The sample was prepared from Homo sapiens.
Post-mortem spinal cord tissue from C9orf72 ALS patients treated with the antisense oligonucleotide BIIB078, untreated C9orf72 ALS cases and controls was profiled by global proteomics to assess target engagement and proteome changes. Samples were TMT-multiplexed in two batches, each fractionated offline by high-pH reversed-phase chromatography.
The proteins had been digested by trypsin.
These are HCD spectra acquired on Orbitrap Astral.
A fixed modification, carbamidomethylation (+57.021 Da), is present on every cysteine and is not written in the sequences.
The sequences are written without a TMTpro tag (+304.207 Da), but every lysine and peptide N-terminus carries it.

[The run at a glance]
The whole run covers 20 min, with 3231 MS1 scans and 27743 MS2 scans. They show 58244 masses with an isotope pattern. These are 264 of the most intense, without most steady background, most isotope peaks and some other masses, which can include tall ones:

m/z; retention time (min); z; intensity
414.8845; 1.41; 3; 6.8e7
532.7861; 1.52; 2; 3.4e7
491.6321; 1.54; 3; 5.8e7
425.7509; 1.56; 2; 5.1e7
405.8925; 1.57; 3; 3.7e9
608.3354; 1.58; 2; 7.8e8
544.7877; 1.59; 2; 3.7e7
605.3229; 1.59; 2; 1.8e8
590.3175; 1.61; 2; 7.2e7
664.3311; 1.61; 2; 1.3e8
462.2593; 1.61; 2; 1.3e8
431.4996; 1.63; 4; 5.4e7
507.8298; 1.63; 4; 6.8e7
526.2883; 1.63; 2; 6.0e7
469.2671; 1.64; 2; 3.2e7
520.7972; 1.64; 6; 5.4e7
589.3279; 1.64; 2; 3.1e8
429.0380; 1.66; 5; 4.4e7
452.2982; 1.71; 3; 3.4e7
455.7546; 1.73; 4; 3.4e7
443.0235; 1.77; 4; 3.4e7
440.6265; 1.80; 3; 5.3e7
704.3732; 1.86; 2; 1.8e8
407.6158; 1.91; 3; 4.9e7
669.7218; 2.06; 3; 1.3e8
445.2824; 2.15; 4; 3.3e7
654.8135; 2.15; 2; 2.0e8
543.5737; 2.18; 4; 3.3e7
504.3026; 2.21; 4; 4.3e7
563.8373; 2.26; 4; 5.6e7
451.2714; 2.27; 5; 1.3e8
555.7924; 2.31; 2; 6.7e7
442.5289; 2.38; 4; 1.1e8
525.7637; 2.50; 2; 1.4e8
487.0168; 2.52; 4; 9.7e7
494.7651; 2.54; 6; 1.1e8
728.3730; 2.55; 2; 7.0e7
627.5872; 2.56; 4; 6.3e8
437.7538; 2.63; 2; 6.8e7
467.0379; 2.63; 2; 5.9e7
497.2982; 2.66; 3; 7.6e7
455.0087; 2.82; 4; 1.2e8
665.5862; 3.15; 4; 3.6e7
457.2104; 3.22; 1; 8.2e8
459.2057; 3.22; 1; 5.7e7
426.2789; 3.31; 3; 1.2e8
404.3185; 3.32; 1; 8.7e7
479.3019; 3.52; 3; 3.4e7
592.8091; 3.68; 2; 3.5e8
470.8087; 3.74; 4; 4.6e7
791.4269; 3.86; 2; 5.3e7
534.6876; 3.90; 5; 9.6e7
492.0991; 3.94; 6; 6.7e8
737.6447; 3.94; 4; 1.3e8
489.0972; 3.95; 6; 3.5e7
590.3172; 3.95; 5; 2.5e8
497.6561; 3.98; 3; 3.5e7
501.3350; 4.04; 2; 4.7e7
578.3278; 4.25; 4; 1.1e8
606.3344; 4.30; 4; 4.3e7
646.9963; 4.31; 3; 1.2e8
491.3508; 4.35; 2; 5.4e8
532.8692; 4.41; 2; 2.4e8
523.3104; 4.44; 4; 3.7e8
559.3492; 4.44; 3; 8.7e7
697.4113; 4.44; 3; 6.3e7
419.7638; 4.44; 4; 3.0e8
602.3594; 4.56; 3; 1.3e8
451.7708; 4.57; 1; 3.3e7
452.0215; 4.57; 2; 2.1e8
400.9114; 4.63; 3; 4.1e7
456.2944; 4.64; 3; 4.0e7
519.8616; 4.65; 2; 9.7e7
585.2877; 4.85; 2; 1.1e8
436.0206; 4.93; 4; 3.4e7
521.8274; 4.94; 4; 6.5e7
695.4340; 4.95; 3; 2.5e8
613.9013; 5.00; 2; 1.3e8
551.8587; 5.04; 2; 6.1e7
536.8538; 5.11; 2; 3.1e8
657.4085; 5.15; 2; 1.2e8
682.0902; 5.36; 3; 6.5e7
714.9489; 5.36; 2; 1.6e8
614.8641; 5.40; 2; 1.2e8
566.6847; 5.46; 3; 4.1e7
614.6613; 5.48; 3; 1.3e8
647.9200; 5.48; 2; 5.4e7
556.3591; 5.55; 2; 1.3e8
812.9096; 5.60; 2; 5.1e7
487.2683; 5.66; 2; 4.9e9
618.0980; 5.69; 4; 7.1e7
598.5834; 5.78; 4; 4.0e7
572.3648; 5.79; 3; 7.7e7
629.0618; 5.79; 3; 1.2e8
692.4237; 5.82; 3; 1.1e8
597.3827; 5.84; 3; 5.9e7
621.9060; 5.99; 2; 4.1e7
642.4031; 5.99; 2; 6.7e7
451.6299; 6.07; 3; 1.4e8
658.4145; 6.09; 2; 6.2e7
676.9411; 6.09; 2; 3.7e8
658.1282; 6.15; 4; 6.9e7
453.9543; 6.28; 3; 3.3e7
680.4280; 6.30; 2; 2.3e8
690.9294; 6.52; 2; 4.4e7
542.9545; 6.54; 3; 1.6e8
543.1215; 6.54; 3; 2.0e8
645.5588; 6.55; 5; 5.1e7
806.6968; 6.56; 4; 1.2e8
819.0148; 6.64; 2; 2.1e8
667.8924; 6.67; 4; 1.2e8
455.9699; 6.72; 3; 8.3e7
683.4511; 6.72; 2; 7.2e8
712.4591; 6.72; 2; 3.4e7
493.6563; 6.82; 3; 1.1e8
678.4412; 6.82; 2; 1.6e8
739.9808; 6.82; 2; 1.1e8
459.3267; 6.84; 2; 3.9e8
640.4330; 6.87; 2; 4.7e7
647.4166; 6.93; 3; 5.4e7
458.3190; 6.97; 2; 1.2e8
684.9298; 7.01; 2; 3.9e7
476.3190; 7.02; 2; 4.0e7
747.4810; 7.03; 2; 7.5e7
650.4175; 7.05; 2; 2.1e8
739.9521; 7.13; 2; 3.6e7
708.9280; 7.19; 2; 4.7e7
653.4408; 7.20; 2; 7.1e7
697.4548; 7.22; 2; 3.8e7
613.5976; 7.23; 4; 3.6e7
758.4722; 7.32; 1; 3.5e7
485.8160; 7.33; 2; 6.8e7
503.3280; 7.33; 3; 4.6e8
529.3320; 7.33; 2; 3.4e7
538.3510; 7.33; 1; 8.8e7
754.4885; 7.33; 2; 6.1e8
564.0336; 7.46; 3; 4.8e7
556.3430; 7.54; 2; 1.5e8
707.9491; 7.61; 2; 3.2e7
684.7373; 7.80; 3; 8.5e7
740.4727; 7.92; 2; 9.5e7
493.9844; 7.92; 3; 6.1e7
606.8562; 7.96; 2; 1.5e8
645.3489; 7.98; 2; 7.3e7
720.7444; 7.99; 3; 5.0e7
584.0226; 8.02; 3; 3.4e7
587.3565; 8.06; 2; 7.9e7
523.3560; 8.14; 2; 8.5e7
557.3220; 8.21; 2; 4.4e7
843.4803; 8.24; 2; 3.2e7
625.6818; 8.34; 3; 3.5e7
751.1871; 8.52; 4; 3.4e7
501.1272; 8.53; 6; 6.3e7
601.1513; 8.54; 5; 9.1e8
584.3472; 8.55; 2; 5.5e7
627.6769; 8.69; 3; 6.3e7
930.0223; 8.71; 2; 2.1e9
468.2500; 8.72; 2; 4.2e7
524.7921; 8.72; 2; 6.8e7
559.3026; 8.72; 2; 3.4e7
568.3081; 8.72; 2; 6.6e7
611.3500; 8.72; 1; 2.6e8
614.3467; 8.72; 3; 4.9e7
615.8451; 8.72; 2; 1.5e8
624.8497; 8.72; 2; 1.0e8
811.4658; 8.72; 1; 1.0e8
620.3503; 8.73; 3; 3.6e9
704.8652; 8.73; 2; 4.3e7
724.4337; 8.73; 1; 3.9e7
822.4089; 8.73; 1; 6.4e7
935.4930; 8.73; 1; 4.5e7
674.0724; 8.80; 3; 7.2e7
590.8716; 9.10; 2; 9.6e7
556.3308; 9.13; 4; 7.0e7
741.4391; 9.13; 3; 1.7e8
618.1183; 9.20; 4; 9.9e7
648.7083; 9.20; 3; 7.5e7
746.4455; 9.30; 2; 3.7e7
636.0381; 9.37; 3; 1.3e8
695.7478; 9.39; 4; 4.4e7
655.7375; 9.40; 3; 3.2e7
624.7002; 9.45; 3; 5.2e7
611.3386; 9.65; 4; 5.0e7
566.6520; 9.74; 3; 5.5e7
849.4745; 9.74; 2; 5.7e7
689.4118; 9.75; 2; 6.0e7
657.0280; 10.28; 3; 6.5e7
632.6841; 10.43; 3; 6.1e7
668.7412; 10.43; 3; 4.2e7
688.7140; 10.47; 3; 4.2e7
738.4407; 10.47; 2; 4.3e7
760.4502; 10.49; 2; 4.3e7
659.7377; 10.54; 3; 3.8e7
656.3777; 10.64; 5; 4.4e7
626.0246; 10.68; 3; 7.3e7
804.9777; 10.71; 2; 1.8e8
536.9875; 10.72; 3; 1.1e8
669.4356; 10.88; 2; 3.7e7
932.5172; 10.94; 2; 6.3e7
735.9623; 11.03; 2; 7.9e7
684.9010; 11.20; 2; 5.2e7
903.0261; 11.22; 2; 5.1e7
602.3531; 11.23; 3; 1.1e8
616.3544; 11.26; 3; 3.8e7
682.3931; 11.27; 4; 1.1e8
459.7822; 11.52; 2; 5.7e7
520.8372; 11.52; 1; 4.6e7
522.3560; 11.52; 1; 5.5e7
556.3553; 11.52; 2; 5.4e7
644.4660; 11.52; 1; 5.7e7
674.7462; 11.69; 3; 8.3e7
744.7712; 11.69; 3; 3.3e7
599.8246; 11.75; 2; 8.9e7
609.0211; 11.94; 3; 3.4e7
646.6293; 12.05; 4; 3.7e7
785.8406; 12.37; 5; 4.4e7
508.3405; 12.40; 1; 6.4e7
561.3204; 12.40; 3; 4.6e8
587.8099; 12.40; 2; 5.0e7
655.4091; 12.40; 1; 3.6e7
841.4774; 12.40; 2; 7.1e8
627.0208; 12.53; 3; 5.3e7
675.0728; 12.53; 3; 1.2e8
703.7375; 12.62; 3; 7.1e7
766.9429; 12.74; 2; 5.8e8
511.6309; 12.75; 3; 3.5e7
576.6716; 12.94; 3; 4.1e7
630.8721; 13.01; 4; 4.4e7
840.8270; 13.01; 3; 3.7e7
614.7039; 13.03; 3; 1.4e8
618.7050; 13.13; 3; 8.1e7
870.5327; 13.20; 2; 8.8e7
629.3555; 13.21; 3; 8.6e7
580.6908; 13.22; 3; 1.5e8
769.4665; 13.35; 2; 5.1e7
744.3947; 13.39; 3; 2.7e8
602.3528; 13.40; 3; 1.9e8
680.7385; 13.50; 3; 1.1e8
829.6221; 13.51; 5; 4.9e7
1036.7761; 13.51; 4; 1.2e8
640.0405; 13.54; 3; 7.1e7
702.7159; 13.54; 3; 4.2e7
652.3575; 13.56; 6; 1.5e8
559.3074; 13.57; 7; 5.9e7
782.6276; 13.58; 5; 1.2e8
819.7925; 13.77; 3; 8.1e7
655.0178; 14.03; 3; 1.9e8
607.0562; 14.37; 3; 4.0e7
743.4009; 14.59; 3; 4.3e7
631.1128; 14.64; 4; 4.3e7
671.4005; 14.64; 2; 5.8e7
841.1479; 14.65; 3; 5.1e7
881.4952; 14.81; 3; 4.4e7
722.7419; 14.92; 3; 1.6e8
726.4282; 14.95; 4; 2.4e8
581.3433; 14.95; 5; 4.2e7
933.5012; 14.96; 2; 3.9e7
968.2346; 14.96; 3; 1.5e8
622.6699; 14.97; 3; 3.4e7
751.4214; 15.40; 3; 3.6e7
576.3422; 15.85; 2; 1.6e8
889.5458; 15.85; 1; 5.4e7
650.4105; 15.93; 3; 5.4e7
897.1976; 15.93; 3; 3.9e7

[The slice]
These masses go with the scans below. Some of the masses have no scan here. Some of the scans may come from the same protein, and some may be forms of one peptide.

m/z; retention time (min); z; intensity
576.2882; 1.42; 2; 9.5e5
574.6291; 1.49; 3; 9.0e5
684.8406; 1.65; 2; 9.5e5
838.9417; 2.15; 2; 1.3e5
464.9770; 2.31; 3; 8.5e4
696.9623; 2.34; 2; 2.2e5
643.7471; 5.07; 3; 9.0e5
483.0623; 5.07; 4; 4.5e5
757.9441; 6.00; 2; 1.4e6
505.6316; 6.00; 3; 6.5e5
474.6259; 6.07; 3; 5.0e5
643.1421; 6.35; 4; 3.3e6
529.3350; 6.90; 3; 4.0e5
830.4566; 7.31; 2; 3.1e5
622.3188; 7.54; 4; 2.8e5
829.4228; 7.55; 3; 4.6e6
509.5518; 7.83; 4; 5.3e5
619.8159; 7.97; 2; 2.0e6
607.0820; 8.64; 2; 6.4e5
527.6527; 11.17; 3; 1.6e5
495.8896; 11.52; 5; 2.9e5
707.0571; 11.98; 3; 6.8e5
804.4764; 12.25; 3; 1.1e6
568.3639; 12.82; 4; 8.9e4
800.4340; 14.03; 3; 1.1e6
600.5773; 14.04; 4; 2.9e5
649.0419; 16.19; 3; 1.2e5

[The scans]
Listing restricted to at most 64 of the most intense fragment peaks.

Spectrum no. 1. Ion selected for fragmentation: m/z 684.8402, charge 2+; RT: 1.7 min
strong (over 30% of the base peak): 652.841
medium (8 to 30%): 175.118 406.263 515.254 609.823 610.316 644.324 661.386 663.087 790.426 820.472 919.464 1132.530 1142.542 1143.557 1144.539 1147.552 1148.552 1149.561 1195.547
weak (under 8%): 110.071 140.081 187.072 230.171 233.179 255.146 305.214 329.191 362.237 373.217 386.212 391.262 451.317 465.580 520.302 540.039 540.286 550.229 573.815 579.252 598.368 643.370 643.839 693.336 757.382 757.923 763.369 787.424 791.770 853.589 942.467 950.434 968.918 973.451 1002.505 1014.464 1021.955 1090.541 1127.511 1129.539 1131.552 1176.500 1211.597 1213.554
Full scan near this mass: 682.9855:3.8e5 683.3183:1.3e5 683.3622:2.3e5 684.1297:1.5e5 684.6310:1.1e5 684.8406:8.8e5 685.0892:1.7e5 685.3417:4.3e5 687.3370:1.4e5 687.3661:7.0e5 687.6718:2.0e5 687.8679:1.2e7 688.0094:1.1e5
Matched peaks:
- 175.118: y1
- 579.252: y4
- 950.434: y7
- 661.386: b3
- 790.426: b4
- 919.464: b5
- 386.212: y3-CH4SO
- 515.254: y4-CH4SO
- 757.382: y6-CH4SO
- 643.370: b3-H2O
- 1002.505: b6-CH4SO
- 391.262: a1
- 520.302: a2
- 652.841: prec-CH4SO 2+
- 305.214: whole tag
Suggested sequence: NELEEM[Oxidation]QR, probability 0.90
Source protein: Synaptosomal-associated protein 25 (SNAP25, P60880)

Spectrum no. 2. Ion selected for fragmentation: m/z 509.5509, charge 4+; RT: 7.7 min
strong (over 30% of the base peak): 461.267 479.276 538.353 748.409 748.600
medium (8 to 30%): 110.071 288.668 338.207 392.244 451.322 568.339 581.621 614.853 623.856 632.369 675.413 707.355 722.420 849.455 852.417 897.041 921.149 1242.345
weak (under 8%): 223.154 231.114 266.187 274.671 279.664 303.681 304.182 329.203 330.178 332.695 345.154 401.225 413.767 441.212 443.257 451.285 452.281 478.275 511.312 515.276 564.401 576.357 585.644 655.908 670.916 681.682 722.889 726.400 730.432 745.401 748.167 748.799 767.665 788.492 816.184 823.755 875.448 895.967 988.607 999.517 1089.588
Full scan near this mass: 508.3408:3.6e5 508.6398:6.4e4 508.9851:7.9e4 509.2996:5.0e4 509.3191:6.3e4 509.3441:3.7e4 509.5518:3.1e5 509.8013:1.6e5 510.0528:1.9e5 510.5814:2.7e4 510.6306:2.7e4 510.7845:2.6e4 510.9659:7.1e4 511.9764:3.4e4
Matched peaks:
- 451.322: y1
- 538.353: y2
- 675.413: y3
- 338.207: y3 2+
- 788.492: y4
- 451.285: y5 2+
- 988.607: y6
- 568.339: y7 2+
- 632.369: y8 2+
- 730.432: y10 2+
- 392.244: b1
- 479.276: b2
- 329.203: y3-H2O 2+
- 623.856: y8-NH3 2+
- 461.267: b2-H2O
- 110.071: imm(H)
Suggested sequence: SSPPVQFSLLHSK, probability 0.99
Source protein: AP-2 complex subunit alpha-1 (AP2A1, O95782)

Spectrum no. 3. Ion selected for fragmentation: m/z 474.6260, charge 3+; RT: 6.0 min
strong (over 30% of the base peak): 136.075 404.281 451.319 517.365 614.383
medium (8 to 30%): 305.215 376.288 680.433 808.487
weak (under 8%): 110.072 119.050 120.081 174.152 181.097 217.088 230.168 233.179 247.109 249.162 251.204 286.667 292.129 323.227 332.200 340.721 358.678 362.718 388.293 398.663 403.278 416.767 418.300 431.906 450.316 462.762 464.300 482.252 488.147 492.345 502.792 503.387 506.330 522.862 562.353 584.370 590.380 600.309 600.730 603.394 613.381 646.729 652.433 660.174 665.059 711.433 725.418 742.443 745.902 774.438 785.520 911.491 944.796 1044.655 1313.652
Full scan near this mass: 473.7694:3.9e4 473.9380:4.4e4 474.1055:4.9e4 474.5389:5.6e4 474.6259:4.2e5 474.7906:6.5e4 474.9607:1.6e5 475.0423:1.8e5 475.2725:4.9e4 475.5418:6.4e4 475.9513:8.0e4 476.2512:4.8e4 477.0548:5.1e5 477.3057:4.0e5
Matched peaks:
- 451.319: y1
- 614.383: y2
- 502.792: y6 2+
- 418.300: b1
- 590.380: b3
- 808.487: b5
- 711.433: prec 2+
- 120.081: imm(F)
- 136.075: imm(Y)
- 305.215: whole tag
Suggested sequence: LTAFAYK, probability 0.80
Source protein: DnaJ homolog subfamily C member 16 (DNAJC16, Q9Y2G8), if the peptide is right

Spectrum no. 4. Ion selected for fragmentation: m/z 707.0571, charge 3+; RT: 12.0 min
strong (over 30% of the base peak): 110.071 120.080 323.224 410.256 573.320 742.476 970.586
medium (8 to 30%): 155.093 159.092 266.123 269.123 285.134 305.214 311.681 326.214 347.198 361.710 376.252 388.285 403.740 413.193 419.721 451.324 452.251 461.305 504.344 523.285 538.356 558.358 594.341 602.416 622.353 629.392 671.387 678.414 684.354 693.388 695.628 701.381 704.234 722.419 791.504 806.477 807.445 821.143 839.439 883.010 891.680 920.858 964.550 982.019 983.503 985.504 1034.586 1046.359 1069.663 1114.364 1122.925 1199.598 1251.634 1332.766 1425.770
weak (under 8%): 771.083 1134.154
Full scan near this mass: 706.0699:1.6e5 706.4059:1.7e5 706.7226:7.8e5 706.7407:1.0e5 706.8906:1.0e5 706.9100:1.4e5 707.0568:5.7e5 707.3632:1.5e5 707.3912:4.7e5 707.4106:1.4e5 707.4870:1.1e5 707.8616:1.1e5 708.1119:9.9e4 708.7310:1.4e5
Matched peaks: none made
Suggested sequence: no reliable match

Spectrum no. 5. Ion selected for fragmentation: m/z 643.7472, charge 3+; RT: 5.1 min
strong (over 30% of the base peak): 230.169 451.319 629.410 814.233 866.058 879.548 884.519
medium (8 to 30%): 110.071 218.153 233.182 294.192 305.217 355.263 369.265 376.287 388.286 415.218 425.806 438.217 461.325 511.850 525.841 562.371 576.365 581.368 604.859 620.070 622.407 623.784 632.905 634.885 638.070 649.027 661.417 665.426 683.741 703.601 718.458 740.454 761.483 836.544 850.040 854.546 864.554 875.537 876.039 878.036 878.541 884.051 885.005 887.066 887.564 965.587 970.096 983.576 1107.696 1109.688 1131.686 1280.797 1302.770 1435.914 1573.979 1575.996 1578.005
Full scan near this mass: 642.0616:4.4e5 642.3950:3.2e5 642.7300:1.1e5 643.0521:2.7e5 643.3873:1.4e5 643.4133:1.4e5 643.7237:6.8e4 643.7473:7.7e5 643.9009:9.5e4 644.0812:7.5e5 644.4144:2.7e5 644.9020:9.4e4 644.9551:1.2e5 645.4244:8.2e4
Matched peaks:
- 451.319: y1
- 369.265: b1 2+
- 425.806: b2 2+
- 461.325: b3 2+
- 525.841: b4 2+
- 576.365: b5 2+
- 632.905: b6 2+
- 661.417: b7 2+
- 415.218: LAET internal
Suggested sequence: KLAETLGRK picked at isotope +1, probability 0.90
Source protein: LIM and senescent cell antigen-like-containing domain protein 1 (LIMS1, P48059)

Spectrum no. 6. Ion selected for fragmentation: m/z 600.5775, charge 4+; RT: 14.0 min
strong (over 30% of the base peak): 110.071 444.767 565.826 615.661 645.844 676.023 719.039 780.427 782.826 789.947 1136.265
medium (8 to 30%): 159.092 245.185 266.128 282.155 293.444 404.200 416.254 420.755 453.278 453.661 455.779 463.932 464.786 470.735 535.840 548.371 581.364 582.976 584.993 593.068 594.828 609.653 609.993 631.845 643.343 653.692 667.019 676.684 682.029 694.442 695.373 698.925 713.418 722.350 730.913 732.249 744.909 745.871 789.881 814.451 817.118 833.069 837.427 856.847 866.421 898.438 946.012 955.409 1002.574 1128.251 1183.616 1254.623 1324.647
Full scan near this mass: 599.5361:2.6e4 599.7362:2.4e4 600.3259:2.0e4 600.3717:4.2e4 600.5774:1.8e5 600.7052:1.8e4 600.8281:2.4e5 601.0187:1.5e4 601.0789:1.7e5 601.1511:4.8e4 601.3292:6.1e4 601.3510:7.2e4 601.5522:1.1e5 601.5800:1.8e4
Matched peaks:
- 245.185: y2
- 581.364: b2
- 694.442: b3
- 416.254: b4 2+
- 444.767: b5 2+
- 565.826: b7 2+
- 645.844: b8 2+
- 695.373: b9 2+
- 744.909: b10 2+
- 780.427: b11 2+
- 609.993: b13 3+
- 719.039: b16 3+
- 110.071: imm(H)
Suggested sequence: YLLHGLECVVAMHQAQLI, probability 0.99
Source protein: Eukaryotic translation initiation factor 5 (EIF5, P55010)

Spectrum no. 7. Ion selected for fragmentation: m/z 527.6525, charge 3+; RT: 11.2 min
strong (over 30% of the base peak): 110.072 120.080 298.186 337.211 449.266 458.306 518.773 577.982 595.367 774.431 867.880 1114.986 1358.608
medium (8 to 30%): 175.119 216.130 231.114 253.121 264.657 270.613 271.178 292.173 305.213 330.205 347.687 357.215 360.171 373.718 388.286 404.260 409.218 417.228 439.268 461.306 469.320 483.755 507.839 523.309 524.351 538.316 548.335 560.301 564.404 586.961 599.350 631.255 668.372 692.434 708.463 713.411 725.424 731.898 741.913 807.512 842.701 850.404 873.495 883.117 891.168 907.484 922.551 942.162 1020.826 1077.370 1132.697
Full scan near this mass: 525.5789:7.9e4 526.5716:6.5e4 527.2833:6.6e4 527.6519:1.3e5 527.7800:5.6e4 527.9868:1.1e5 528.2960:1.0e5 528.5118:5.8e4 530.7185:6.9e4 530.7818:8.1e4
Matched peaks:
- 175.119: y1
- 458.306: y4
- 595.367: y5
- 298.186: y5 2+
- 708.463: y6
- 807.512: y7
- 404.260: y7 2+
- 922.551: y8
- 1132.697: y10
- 449.266: b2
- 774.431: b5
- 873.495: b6
- 271.178: y2-NH3
- 110.072: imm(H)
- 305.213: whole tag
Suggested sequence: GSPIDVLHGLIR, probability 0.99
Source protein: Isoform 3 of Protein Wiz (WIZ, O95785-3)

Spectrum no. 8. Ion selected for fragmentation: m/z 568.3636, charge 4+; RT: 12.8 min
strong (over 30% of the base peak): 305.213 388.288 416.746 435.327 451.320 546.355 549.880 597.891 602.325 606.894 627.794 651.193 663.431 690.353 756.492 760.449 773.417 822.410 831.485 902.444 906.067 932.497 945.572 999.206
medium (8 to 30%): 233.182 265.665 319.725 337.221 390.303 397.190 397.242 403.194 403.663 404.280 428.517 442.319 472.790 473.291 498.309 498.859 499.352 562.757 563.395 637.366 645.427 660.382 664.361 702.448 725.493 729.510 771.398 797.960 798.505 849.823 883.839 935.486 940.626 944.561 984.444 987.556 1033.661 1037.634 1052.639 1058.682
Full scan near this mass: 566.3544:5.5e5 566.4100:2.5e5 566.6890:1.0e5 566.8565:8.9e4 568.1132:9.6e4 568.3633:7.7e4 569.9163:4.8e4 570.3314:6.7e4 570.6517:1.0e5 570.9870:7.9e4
Matched peaks:
- 451.320: y1
- 442.319: y2 2+
- 498.859: y3 2+
- 606.894: y5 2+
- 663.431: y6 2+
- 546.355: b2
- 645.427: b3
- 760.449: b4
- 831.485: b5
- 944.561: b6
- 597.891: y5-H2O 2+
- 390.303: a1
- 305.213: whole tag
- 945.572: b6 iso1
Suggested sequence: LQVDALIDTIKK picked at isotope +1, probability 0.99
Source protein: Unconventional myosin-XVIIIa (MYO18A, Q92614)

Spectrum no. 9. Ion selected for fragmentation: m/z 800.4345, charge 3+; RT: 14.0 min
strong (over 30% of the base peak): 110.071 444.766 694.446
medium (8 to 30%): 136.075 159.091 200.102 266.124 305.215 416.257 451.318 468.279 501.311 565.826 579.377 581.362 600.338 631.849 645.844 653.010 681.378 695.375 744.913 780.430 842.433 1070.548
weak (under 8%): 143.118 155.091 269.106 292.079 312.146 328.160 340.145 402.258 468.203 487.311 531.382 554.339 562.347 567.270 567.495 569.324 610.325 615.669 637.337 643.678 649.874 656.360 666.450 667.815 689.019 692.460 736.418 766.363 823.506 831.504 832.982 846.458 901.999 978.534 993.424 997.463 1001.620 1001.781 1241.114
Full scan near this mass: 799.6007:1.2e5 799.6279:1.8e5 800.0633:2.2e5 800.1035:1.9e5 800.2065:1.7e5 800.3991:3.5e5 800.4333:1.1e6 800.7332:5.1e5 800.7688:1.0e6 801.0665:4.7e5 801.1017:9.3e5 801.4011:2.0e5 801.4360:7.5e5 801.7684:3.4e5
Same neutral mass as scan 6, in a different charge state and at about the same time. Recurring here: that scan's b3, b4 2+, b5 2+, b7 2+, b8 2+, b9 2+, b10 2+ and b11 2+.
Matched peaks:
- 468.279: b1
- 581.362: b2
- 694.446: b3
- 831.504: b4
- 416.257: b4 2+
- 444.766: b5 2+
- 1001.620: b6
- 501.311: b6 2+
- 565.826: b7 2+
- 645.844: b8 2+
- 695.375: b9 2+
- 744.913: b10 2+
- 780.430: b11 2+
- 666.450: a3
- 200.102: QA internal
- 266.124: HQ internal
- 269.106: MH internal
- 328.160: QAQ internal
- 340.145: AMH internal
- 468.203: AMHQ internal
- 110.071: imm(H)
- 136.075: imm(Y)
- 305.215: whole tag
Suggested sequence: YLLHGLECVVAMHQAQLI, probability 0.99
Source protein: Eukaryotic translation initiation factor 5 (EIF5, P55010)

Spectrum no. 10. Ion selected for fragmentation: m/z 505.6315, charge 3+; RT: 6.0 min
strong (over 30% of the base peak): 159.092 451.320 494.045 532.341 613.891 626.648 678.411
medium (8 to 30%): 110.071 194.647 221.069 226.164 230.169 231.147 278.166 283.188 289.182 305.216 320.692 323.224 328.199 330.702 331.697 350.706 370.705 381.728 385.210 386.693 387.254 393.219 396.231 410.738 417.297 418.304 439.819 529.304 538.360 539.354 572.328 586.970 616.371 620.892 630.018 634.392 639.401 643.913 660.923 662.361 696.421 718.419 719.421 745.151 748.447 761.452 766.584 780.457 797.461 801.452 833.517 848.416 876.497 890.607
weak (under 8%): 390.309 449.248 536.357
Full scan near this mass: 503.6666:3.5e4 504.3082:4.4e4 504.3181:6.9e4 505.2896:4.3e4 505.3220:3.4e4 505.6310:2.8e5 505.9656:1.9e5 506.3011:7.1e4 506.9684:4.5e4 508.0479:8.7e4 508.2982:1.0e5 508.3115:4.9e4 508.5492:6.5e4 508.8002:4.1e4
Matched peaks:
- 451.320: y1
- 226.164: y1 2+
- 538.360: y2
- 639.401: y3
- 696.421: y4
- 797.461: y5
- 418.304: b1
- 532.341: b2
- 718.419: b3
- 876.497: b5
- 678.411: y4-H2O
- 801.452: b4-H2O
- 390.309: a1
- 159.092: imm(W)
- 305.216: whole tag
Suggested sequence: LNWTGTSK, probability 0.99
Source protein: Activator of 90 kDa heat shock protein ATPase homolog 1 (AHSA1, O95433)

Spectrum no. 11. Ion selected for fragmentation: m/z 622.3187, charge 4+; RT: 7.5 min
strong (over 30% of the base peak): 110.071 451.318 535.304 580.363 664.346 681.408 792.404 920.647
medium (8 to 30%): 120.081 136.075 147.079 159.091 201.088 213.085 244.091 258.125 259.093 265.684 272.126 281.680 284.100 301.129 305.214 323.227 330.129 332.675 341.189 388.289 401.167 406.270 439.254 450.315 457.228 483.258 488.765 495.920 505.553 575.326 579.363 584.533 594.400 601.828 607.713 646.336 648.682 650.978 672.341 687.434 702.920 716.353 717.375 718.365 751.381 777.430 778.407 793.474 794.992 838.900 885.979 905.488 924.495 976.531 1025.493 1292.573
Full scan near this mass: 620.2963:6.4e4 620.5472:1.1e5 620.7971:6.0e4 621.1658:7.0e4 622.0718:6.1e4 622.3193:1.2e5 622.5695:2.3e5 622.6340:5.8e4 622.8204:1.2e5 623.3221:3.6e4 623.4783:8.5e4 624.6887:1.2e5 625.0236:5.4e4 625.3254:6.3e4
Matched peaks:
- 451.318: y1
- 580.363: y2
- 681.408: y3
- 924.495: y5
- 535.304: b2
- 664.346: b3
- 792.404: b4
- 905.488: b5
- 976.531: b6
- 281.680: y2-H2O 2+
- 646.336: b3-H2O
- 272.126: AAE internal
- 330.129: AEE internal
- 401.167: AAEE internal
- 159.091: imm(W)
- 305.214: whole tag
Suggested sequence: TEEQIAAEEAWNETEK, probability 0.99
Source protein: Unconventional myosin-XVIIIa (MYO18A, Q92614)

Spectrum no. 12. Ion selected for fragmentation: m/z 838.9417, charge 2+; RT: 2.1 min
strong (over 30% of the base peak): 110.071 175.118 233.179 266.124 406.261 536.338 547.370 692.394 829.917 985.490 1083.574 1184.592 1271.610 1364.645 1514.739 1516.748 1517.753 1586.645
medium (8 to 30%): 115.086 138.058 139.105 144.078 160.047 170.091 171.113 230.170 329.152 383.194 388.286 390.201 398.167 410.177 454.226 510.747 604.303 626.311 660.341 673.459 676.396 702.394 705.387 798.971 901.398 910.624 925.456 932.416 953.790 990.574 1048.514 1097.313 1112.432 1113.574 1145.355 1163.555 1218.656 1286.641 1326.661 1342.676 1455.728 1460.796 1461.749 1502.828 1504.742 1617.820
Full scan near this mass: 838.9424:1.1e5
Matched peaks:
- 175.118: y1
- 660.341: y6
- 985.490: y9
- 1113.574: y10
- 1184.592: y11
- 1271.610: y12
- 406.261: b1
- 692.394: b4
- 536.338: a3
- 383.194: PVEG internal
- 454.226: QPVE internal
Suggested sequence: TSAQPVEGAVEER, probability 0.99
Source protein: Regulating synaptic membrane exocytosis protein 1 (RIMS1, Q86UR5)

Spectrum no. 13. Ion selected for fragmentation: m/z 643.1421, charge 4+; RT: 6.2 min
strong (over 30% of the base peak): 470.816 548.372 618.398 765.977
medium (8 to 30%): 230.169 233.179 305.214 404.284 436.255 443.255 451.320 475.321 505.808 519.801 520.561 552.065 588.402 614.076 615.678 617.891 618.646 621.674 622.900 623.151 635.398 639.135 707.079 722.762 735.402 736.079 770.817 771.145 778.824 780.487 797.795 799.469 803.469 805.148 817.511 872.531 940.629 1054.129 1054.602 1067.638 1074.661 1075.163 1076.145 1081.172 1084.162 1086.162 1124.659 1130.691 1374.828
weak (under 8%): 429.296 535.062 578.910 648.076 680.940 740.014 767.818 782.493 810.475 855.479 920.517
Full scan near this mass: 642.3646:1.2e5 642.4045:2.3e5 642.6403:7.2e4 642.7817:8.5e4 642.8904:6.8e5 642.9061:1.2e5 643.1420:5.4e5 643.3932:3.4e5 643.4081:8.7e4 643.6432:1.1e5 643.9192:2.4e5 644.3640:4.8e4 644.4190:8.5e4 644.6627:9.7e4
Matched peaks: none made
Suggested sequence: no confident match

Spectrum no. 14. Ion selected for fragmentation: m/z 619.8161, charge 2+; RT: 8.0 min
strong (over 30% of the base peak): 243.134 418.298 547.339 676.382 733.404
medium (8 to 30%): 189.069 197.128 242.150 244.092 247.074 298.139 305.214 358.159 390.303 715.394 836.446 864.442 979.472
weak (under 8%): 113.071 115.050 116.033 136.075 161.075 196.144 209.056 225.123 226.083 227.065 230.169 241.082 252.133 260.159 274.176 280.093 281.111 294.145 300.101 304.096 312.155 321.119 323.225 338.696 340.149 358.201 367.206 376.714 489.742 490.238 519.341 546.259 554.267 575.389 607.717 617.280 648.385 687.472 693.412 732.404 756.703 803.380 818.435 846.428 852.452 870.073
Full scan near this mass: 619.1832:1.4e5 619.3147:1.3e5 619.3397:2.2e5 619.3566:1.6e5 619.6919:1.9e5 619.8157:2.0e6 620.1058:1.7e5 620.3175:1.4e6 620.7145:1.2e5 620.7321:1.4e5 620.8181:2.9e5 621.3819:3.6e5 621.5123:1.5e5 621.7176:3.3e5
Matched peaks:
- 260.159: y2
- 418.298: b1
- 547.339: b2
- 676.382: b3
- 733.404: b4
- 864.442: b5
- 979.472: b6
- 242.150: y2-H2O
- 243.134: y2-NH3
- 358.159: y3-NH3
- 715.394: b4-H2O
- 846.428: b5-H2O
- 390.303: a1
- 519.341: a2
- 648.385: a3
- 836.446: a5
- 161.075: GM-CO internal
- 189.069: GM internal
- 244.092: DQ internal
- 247.074: MD internal
- 304.096: GMD internal
- 305.214: whole tag
Suggested sequence: IEEGMDQI, probability 0.99
Source protein: Synaptosomal-associated protein 25 (SNAP25, P60880)

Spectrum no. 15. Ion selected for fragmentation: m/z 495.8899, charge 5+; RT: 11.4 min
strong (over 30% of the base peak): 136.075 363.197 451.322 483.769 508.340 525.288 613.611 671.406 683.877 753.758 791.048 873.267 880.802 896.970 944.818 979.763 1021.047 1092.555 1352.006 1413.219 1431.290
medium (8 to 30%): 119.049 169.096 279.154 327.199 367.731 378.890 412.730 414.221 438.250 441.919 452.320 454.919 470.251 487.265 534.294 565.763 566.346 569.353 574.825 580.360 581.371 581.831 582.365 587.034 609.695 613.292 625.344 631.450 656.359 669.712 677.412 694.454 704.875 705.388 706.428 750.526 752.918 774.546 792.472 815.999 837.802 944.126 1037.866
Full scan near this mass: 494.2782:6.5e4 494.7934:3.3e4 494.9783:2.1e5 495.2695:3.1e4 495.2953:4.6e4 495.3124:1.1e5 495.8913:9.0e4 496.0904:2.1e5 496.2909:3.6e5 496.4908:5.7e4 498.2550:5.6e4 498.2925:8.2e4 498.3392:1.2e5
Matched peaks:
- 451.322: y1
- 508.340: y2
- 671.406: y3
- 279.154: b2 2+
- 363.197: b4 2+
- 412.730: b5 2+
- 483.769: b7 2+
- 534.294: b8 2+
- 704.875: b11 2+
- 525.288: b8-H2O 2+
- 581.831: b9-H2O 2+
- 752.918: b12-NH3 2+
- 136.075: imm(Y)
Suggested sequence: DHPAVAATLNNLAVLYGK, probability 0.99
Source protein: Kinesin light chain 1 (KLC1, Q07866) (or a close relative)

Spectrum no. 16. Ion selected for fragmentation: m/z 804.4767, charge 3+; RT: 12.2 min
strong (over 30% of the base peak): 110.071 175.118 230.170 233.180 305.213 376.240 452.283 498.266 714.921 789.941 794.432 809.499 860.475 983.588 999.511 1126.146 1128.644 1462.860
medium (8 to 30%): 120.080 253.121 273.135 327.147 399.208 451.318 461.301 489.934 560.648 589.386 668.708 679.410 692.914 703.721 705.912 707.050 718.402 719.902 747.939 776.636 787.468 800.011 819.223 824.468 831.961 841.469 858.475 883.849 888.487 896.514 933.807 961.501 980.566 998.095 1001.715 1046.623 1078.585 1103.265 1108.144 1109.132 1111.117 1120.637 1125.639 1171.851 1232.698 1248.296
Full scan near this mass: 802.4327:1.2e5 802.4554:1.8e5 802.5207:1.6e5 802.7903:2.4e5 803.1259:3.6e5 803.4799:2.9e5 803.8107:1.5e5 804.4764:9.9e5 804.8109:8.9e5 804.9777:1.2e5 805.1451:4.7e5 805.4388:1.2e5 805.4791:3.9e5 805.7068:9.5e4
Matched peaks:
- 175.118: y1
- 787.468: y7
- 983.588: y9
- 809.499: y12 2+
- 980.566: y15 2+
- 452.283: b1
- 679.410: b3
- 794.432: b4
- 714.921: b7 2+
- 705.912: b7-H2O 2+
- 120.080: imm(F)
- 305.213: whole tag
Suggested sequence: FLNDTTKPVGLLLSER, probability 0.90
Source protein: BRCA2 and CDKN1A-interacting protein (BCCIP, Q9P287)

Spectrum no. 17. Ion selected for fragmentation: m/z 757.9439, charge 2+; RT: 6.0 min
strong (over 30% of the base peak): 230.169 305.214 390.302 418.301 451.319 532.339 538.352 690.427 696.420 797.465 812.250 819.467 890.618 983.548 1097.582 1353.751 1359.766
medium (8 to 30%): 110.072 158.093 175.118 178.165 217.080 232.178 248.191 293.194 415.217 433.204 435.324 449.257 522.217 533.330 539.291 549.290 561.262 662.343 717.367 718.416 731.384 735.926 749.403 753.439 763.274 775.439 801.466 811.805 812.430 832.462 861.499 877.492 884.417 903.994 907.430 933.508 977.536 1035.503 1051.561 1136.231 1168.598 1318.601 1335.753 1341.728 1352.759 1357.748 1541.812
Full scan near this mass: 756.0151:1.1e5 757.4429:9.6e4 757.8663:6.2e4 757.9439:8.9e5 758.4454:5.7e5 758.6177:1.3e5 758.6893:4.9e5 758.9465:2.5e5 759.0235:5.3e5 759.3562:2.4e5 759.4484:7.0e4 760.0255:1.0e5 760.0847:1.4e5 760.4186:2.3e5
The same neutral mass as scan 10, in a different charge state and at about the same time. Recurring here: that scan's b1, b2, b3, y1, y2, y4 and y5.
Matched peaks:
- 451.319: y1
- 538.352: y2
- 696.420: y4
- 797.465: y5
- 983.548: y6
- 1097.582: y7
- 418.301: b1
- 532.339: b2
- 718.416: b3
- 819.467: b4
- 977.536: b6
- 801.466: b4-H2O
- 390.302: a1
- 690.427: a3
- 305.214: whole tag
Suggested sequence: LNWTGTSK, probability 0.99
Source protein: Activator of 90 kDa heat shock protein ATPase homolog 1 (AHSA1, O95433)

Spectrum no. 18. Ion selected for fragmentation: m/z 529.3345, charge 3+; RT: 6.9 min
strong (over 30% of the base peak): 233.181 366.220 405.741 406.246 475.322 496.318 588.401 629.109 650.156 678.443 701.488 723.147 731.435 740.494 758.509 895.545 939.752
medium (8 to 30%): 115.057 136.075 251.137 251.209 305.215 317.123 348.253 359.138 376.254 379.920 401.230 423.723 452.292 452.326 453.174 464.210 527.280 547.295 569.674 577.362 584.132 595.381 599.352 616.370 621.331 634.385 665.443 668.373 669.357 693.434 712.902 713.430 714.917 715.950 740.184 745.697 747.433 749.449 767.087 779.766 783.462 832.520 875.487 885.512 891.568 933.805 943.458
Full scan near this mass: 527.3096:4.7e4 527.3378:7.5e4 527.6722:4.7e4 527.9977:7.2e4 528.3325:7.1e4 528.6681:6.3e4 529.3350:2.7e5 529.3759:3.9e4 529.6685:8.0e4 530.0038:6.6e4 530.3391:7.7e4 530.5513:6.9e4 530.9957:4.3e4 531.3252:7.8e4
Matched peaks: none made
Suggested sequence: unknown

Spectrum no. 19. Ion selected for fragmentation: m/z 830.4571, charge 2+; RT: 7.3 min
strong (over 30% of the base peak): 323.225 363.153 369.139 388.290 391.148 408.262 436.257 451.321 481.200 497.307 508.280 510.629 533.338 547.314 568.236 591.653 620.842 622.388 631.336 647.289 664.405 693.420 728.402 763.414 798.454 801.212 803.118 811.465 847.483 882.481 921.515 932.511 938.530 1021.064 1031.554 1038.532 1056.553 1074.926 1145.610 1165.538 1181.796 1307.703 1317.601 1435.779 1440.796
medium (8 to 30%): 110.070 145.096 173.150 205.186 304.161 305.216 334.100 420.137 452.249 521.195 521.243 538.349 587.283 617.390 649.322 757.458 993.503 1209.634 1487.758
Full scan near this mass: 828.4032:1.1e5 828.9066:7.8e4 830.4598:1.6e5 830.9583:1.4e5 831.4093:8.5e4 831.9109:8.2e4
Matched peaks:
- 451.321: y1
- 622.388: y3
- 932.511: y5
- 452.249: b1
- 728.402: b3
- 1038.532: b5
- 664.405: b3-CH4SO
- 811.465: b4-CH4SO
- 1031.554: b6-CH4SO
- 798.454: prec-CH4SO 2+
- 305.216: whole tag
Suggested sequence: M[Oxidation]YLFYGNK, probability 0.90
Source protein: AP-2 complex subunit alpha-1 (AP2A1, O95782)

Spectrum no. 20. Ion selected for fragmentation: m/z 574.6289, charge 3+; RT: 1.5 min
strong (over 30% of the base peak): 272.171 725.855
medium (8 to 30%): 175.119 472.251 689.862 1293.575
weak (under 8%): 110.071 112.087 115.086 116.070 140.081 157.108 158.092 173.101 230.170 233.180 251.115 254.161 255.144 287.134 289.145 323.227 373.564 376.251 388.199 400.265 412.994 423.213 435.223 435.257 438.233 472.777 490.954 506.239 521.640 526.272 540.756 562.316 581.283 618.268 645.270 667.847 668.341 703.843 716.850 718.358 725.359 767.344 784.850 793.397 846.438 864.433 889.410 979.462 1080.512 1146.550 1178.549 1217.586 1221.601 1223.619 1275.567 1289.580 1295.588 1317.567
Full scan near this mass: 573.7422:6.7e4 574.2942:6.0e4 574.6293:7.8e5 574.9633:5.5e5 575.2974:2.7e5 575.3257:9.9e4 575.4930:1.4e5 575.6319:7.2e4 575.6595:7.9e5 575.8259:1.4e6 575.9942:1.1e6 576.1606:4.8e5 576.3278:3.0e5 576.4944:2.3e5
Matched peaks:
- 175.119: y1
- 272.171: y2
- 376.251: b1
- 562.316: b3
- 793.397: b6
- 864.433: b7
- 979.462: b8
- 1080.512: b9
- 668.341: b11 2+
- 725.855: b12 2+
- 157.108: y1-H2O
- 158.092: y1-NH3
- 254.161: y2-H2O
- 255.144: y2-NH3
- 526.272: y4-NH3
- 716.850: b12-H2O 2+
- 472.251: DTVR internal
- 112.087: imm(R-NH3)
Suggested sequence: AGESGSADTVRDPR, probability 0.99
Source protein: Catalase (CAT, P04040)

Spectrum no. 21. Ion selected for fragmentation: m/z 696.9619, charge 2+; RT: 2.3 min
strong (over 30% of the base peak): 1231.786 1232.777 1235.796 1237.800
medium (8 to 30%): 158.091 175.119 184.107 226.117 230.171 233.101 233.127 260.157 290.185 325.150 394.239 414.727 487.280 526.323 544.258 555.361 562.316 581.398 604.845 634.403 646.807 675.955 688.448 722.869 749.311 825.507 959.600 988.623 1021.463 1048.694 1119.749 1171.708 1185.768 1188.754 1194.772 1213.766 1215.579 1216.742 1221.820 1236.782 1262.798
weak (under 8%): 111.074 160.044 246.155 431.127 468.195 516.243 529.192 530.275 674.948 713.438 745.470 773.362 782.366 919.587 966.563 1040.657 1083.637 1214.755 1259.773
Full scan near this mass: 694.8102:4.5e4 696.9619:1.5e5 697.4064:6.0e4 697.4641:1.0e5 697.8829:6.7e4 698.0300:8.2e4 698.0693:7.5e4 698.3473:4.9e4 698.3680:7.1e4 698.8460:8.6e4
Matched peaks:
- 175.119: y1
- 555.361: y5
- 1048.694: b4
- 1119.749: b5
- 158.091: y1-NH3
- 688.448: prec-NH3 2+
Suggested sequence: KTPIAVR, probability 0.90
Source protein: Catalase (CAT, P04040)

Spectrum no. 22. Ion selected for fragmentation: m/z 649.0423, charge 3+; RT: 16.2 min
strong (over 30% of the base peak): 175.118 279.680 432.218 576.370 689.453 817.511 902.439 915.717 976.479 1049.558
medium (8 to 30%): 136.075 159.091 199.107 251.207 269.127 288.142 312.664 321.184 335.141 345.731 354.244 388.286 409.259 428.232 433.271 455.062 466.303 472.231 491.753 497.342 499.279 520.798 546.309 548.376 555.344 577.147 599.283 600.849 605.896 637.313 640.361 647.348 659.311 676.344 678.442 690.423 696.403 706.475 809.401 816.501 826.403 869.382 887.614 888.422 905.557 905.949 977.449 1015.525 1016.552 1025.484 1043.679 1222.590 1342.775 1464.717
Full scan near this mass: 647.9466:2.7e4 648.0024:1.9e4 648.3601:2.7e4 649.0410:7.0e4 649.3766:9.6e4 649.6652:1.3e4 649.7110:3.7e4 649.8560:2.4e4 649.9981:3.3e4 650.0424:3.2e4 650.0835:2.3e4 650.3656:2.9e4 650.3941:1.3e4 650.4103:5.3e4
Matched peaks:
- 175.118: y1
- 432.218: y4
- 676.344: y6
- 902.439: y8
- 1015.525: y9
- 576.370: b3
- 689.453: b4
- 817.511: b5
- 1043.679: b7
- 659.311: y6-NH3
- 548.376: a3
- 599.283: PEMLGA internal
Suggested sequence: ASLLQILPEMLGAER, probability 0.99
Source protein: Urotensin-2 (UTS2, O95399)

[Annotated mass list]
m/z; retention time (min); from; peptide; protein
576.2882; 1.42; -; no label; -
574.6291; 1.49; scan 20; AGESGSADTVRDPR; CAT
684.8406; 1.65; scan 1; NELEEM[Oxidation]QR; SNAP25
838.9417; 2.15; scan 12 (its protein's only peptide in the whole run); TSAQPVEGAVEER; RIMS1 (rests on one peptide)
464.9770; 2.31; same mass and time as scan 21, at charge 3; KTPIAVR; CAT
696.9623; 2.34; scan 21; KTPIAVR; CAT
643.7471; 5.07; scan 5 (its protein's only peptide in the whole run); KLAETLGRK picked at isotope +1; LIMS1 (rests on one peptide)
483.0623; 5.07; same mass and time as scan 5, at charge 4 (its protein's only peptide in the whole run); KLAETLGRK picked at isotope +1; LIMS1 (rests on one peptide)
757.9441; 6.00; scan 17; LNWTGTSK; AHSA1
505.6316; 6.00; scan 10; LNWTGTSK; AHSA1
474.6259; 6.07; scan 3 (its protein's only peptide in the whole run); LTAFAYK (uncertain); DNAJC16, if the peptide is right (rests on one peptide)
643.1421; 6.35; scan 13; no label; -
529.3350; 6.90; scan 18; no label; -
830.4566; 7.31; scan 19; M[Oxidation]YLFYGNK; AP2A1
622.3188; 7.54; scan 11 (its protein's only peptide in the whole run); TEEQIAAEEAWNETEK; MYO18A (rests on one peptide)
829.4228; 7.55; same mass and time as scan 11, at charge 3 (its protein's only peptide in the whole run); TEEQIAAEEAWNETEK; MYO18A (rests on one peptide)
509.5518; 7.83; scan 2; SSPPVQFSLLHSK; AP2A1
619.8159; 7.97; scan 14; IEEGMDQI; SNAP25
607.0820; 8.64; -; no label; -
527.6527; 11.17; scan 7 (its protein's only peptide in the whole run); GSPIDVLHGLIR; WIZ (rests on one peptide)
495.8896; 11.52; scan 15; DHPAVAATLNNLAVLYGK; KLC1 (or a close relative)
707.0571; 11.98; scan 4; no label; -
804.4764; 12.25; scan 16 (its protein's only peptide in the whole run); FLNDTTKPVGLLLSER; BCCIP (rests on one peptide)
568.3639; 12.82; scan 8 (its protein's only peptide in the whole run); LQVDALIDTIKK picked at isotope +1; MYO18A (rests on one peptide)
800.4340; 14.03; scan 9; YLLHGLECVVAMHQAQLI; EIF5
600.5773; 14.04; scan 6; YLLHGLECVVAMHQAQLI; EIF5
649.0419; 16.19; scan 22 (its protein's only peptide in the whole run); ASLLQILPEMLGAER; UTS2 (rests on one peptide)

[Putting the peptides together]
- Scans 1 and 14: 2 peptides of Synaptosomal-associated protein 25 (SNAP25, P60880). These scans cover residues 9-16 and 60-67 of its 206 residues.
- Scans 2 and 19: 2 peptides of AP-2 complex subunit alpha-1 (AP2A1, O95782). These scans cover residues 517-529 and 776-783 of its 977 residues.
- Scans 8 and 11: 2 peptides of Unconventional myosin-XVIIIa (MYO18A, Q92614). These scans cover residues 336-351 and 1027-1038 of its 2054 residues.
- Scans 20 and 21: 2 peptides of Catalase (CAT, P04040). These scans cover residues 106-112 and 117-130 of its 527 residues.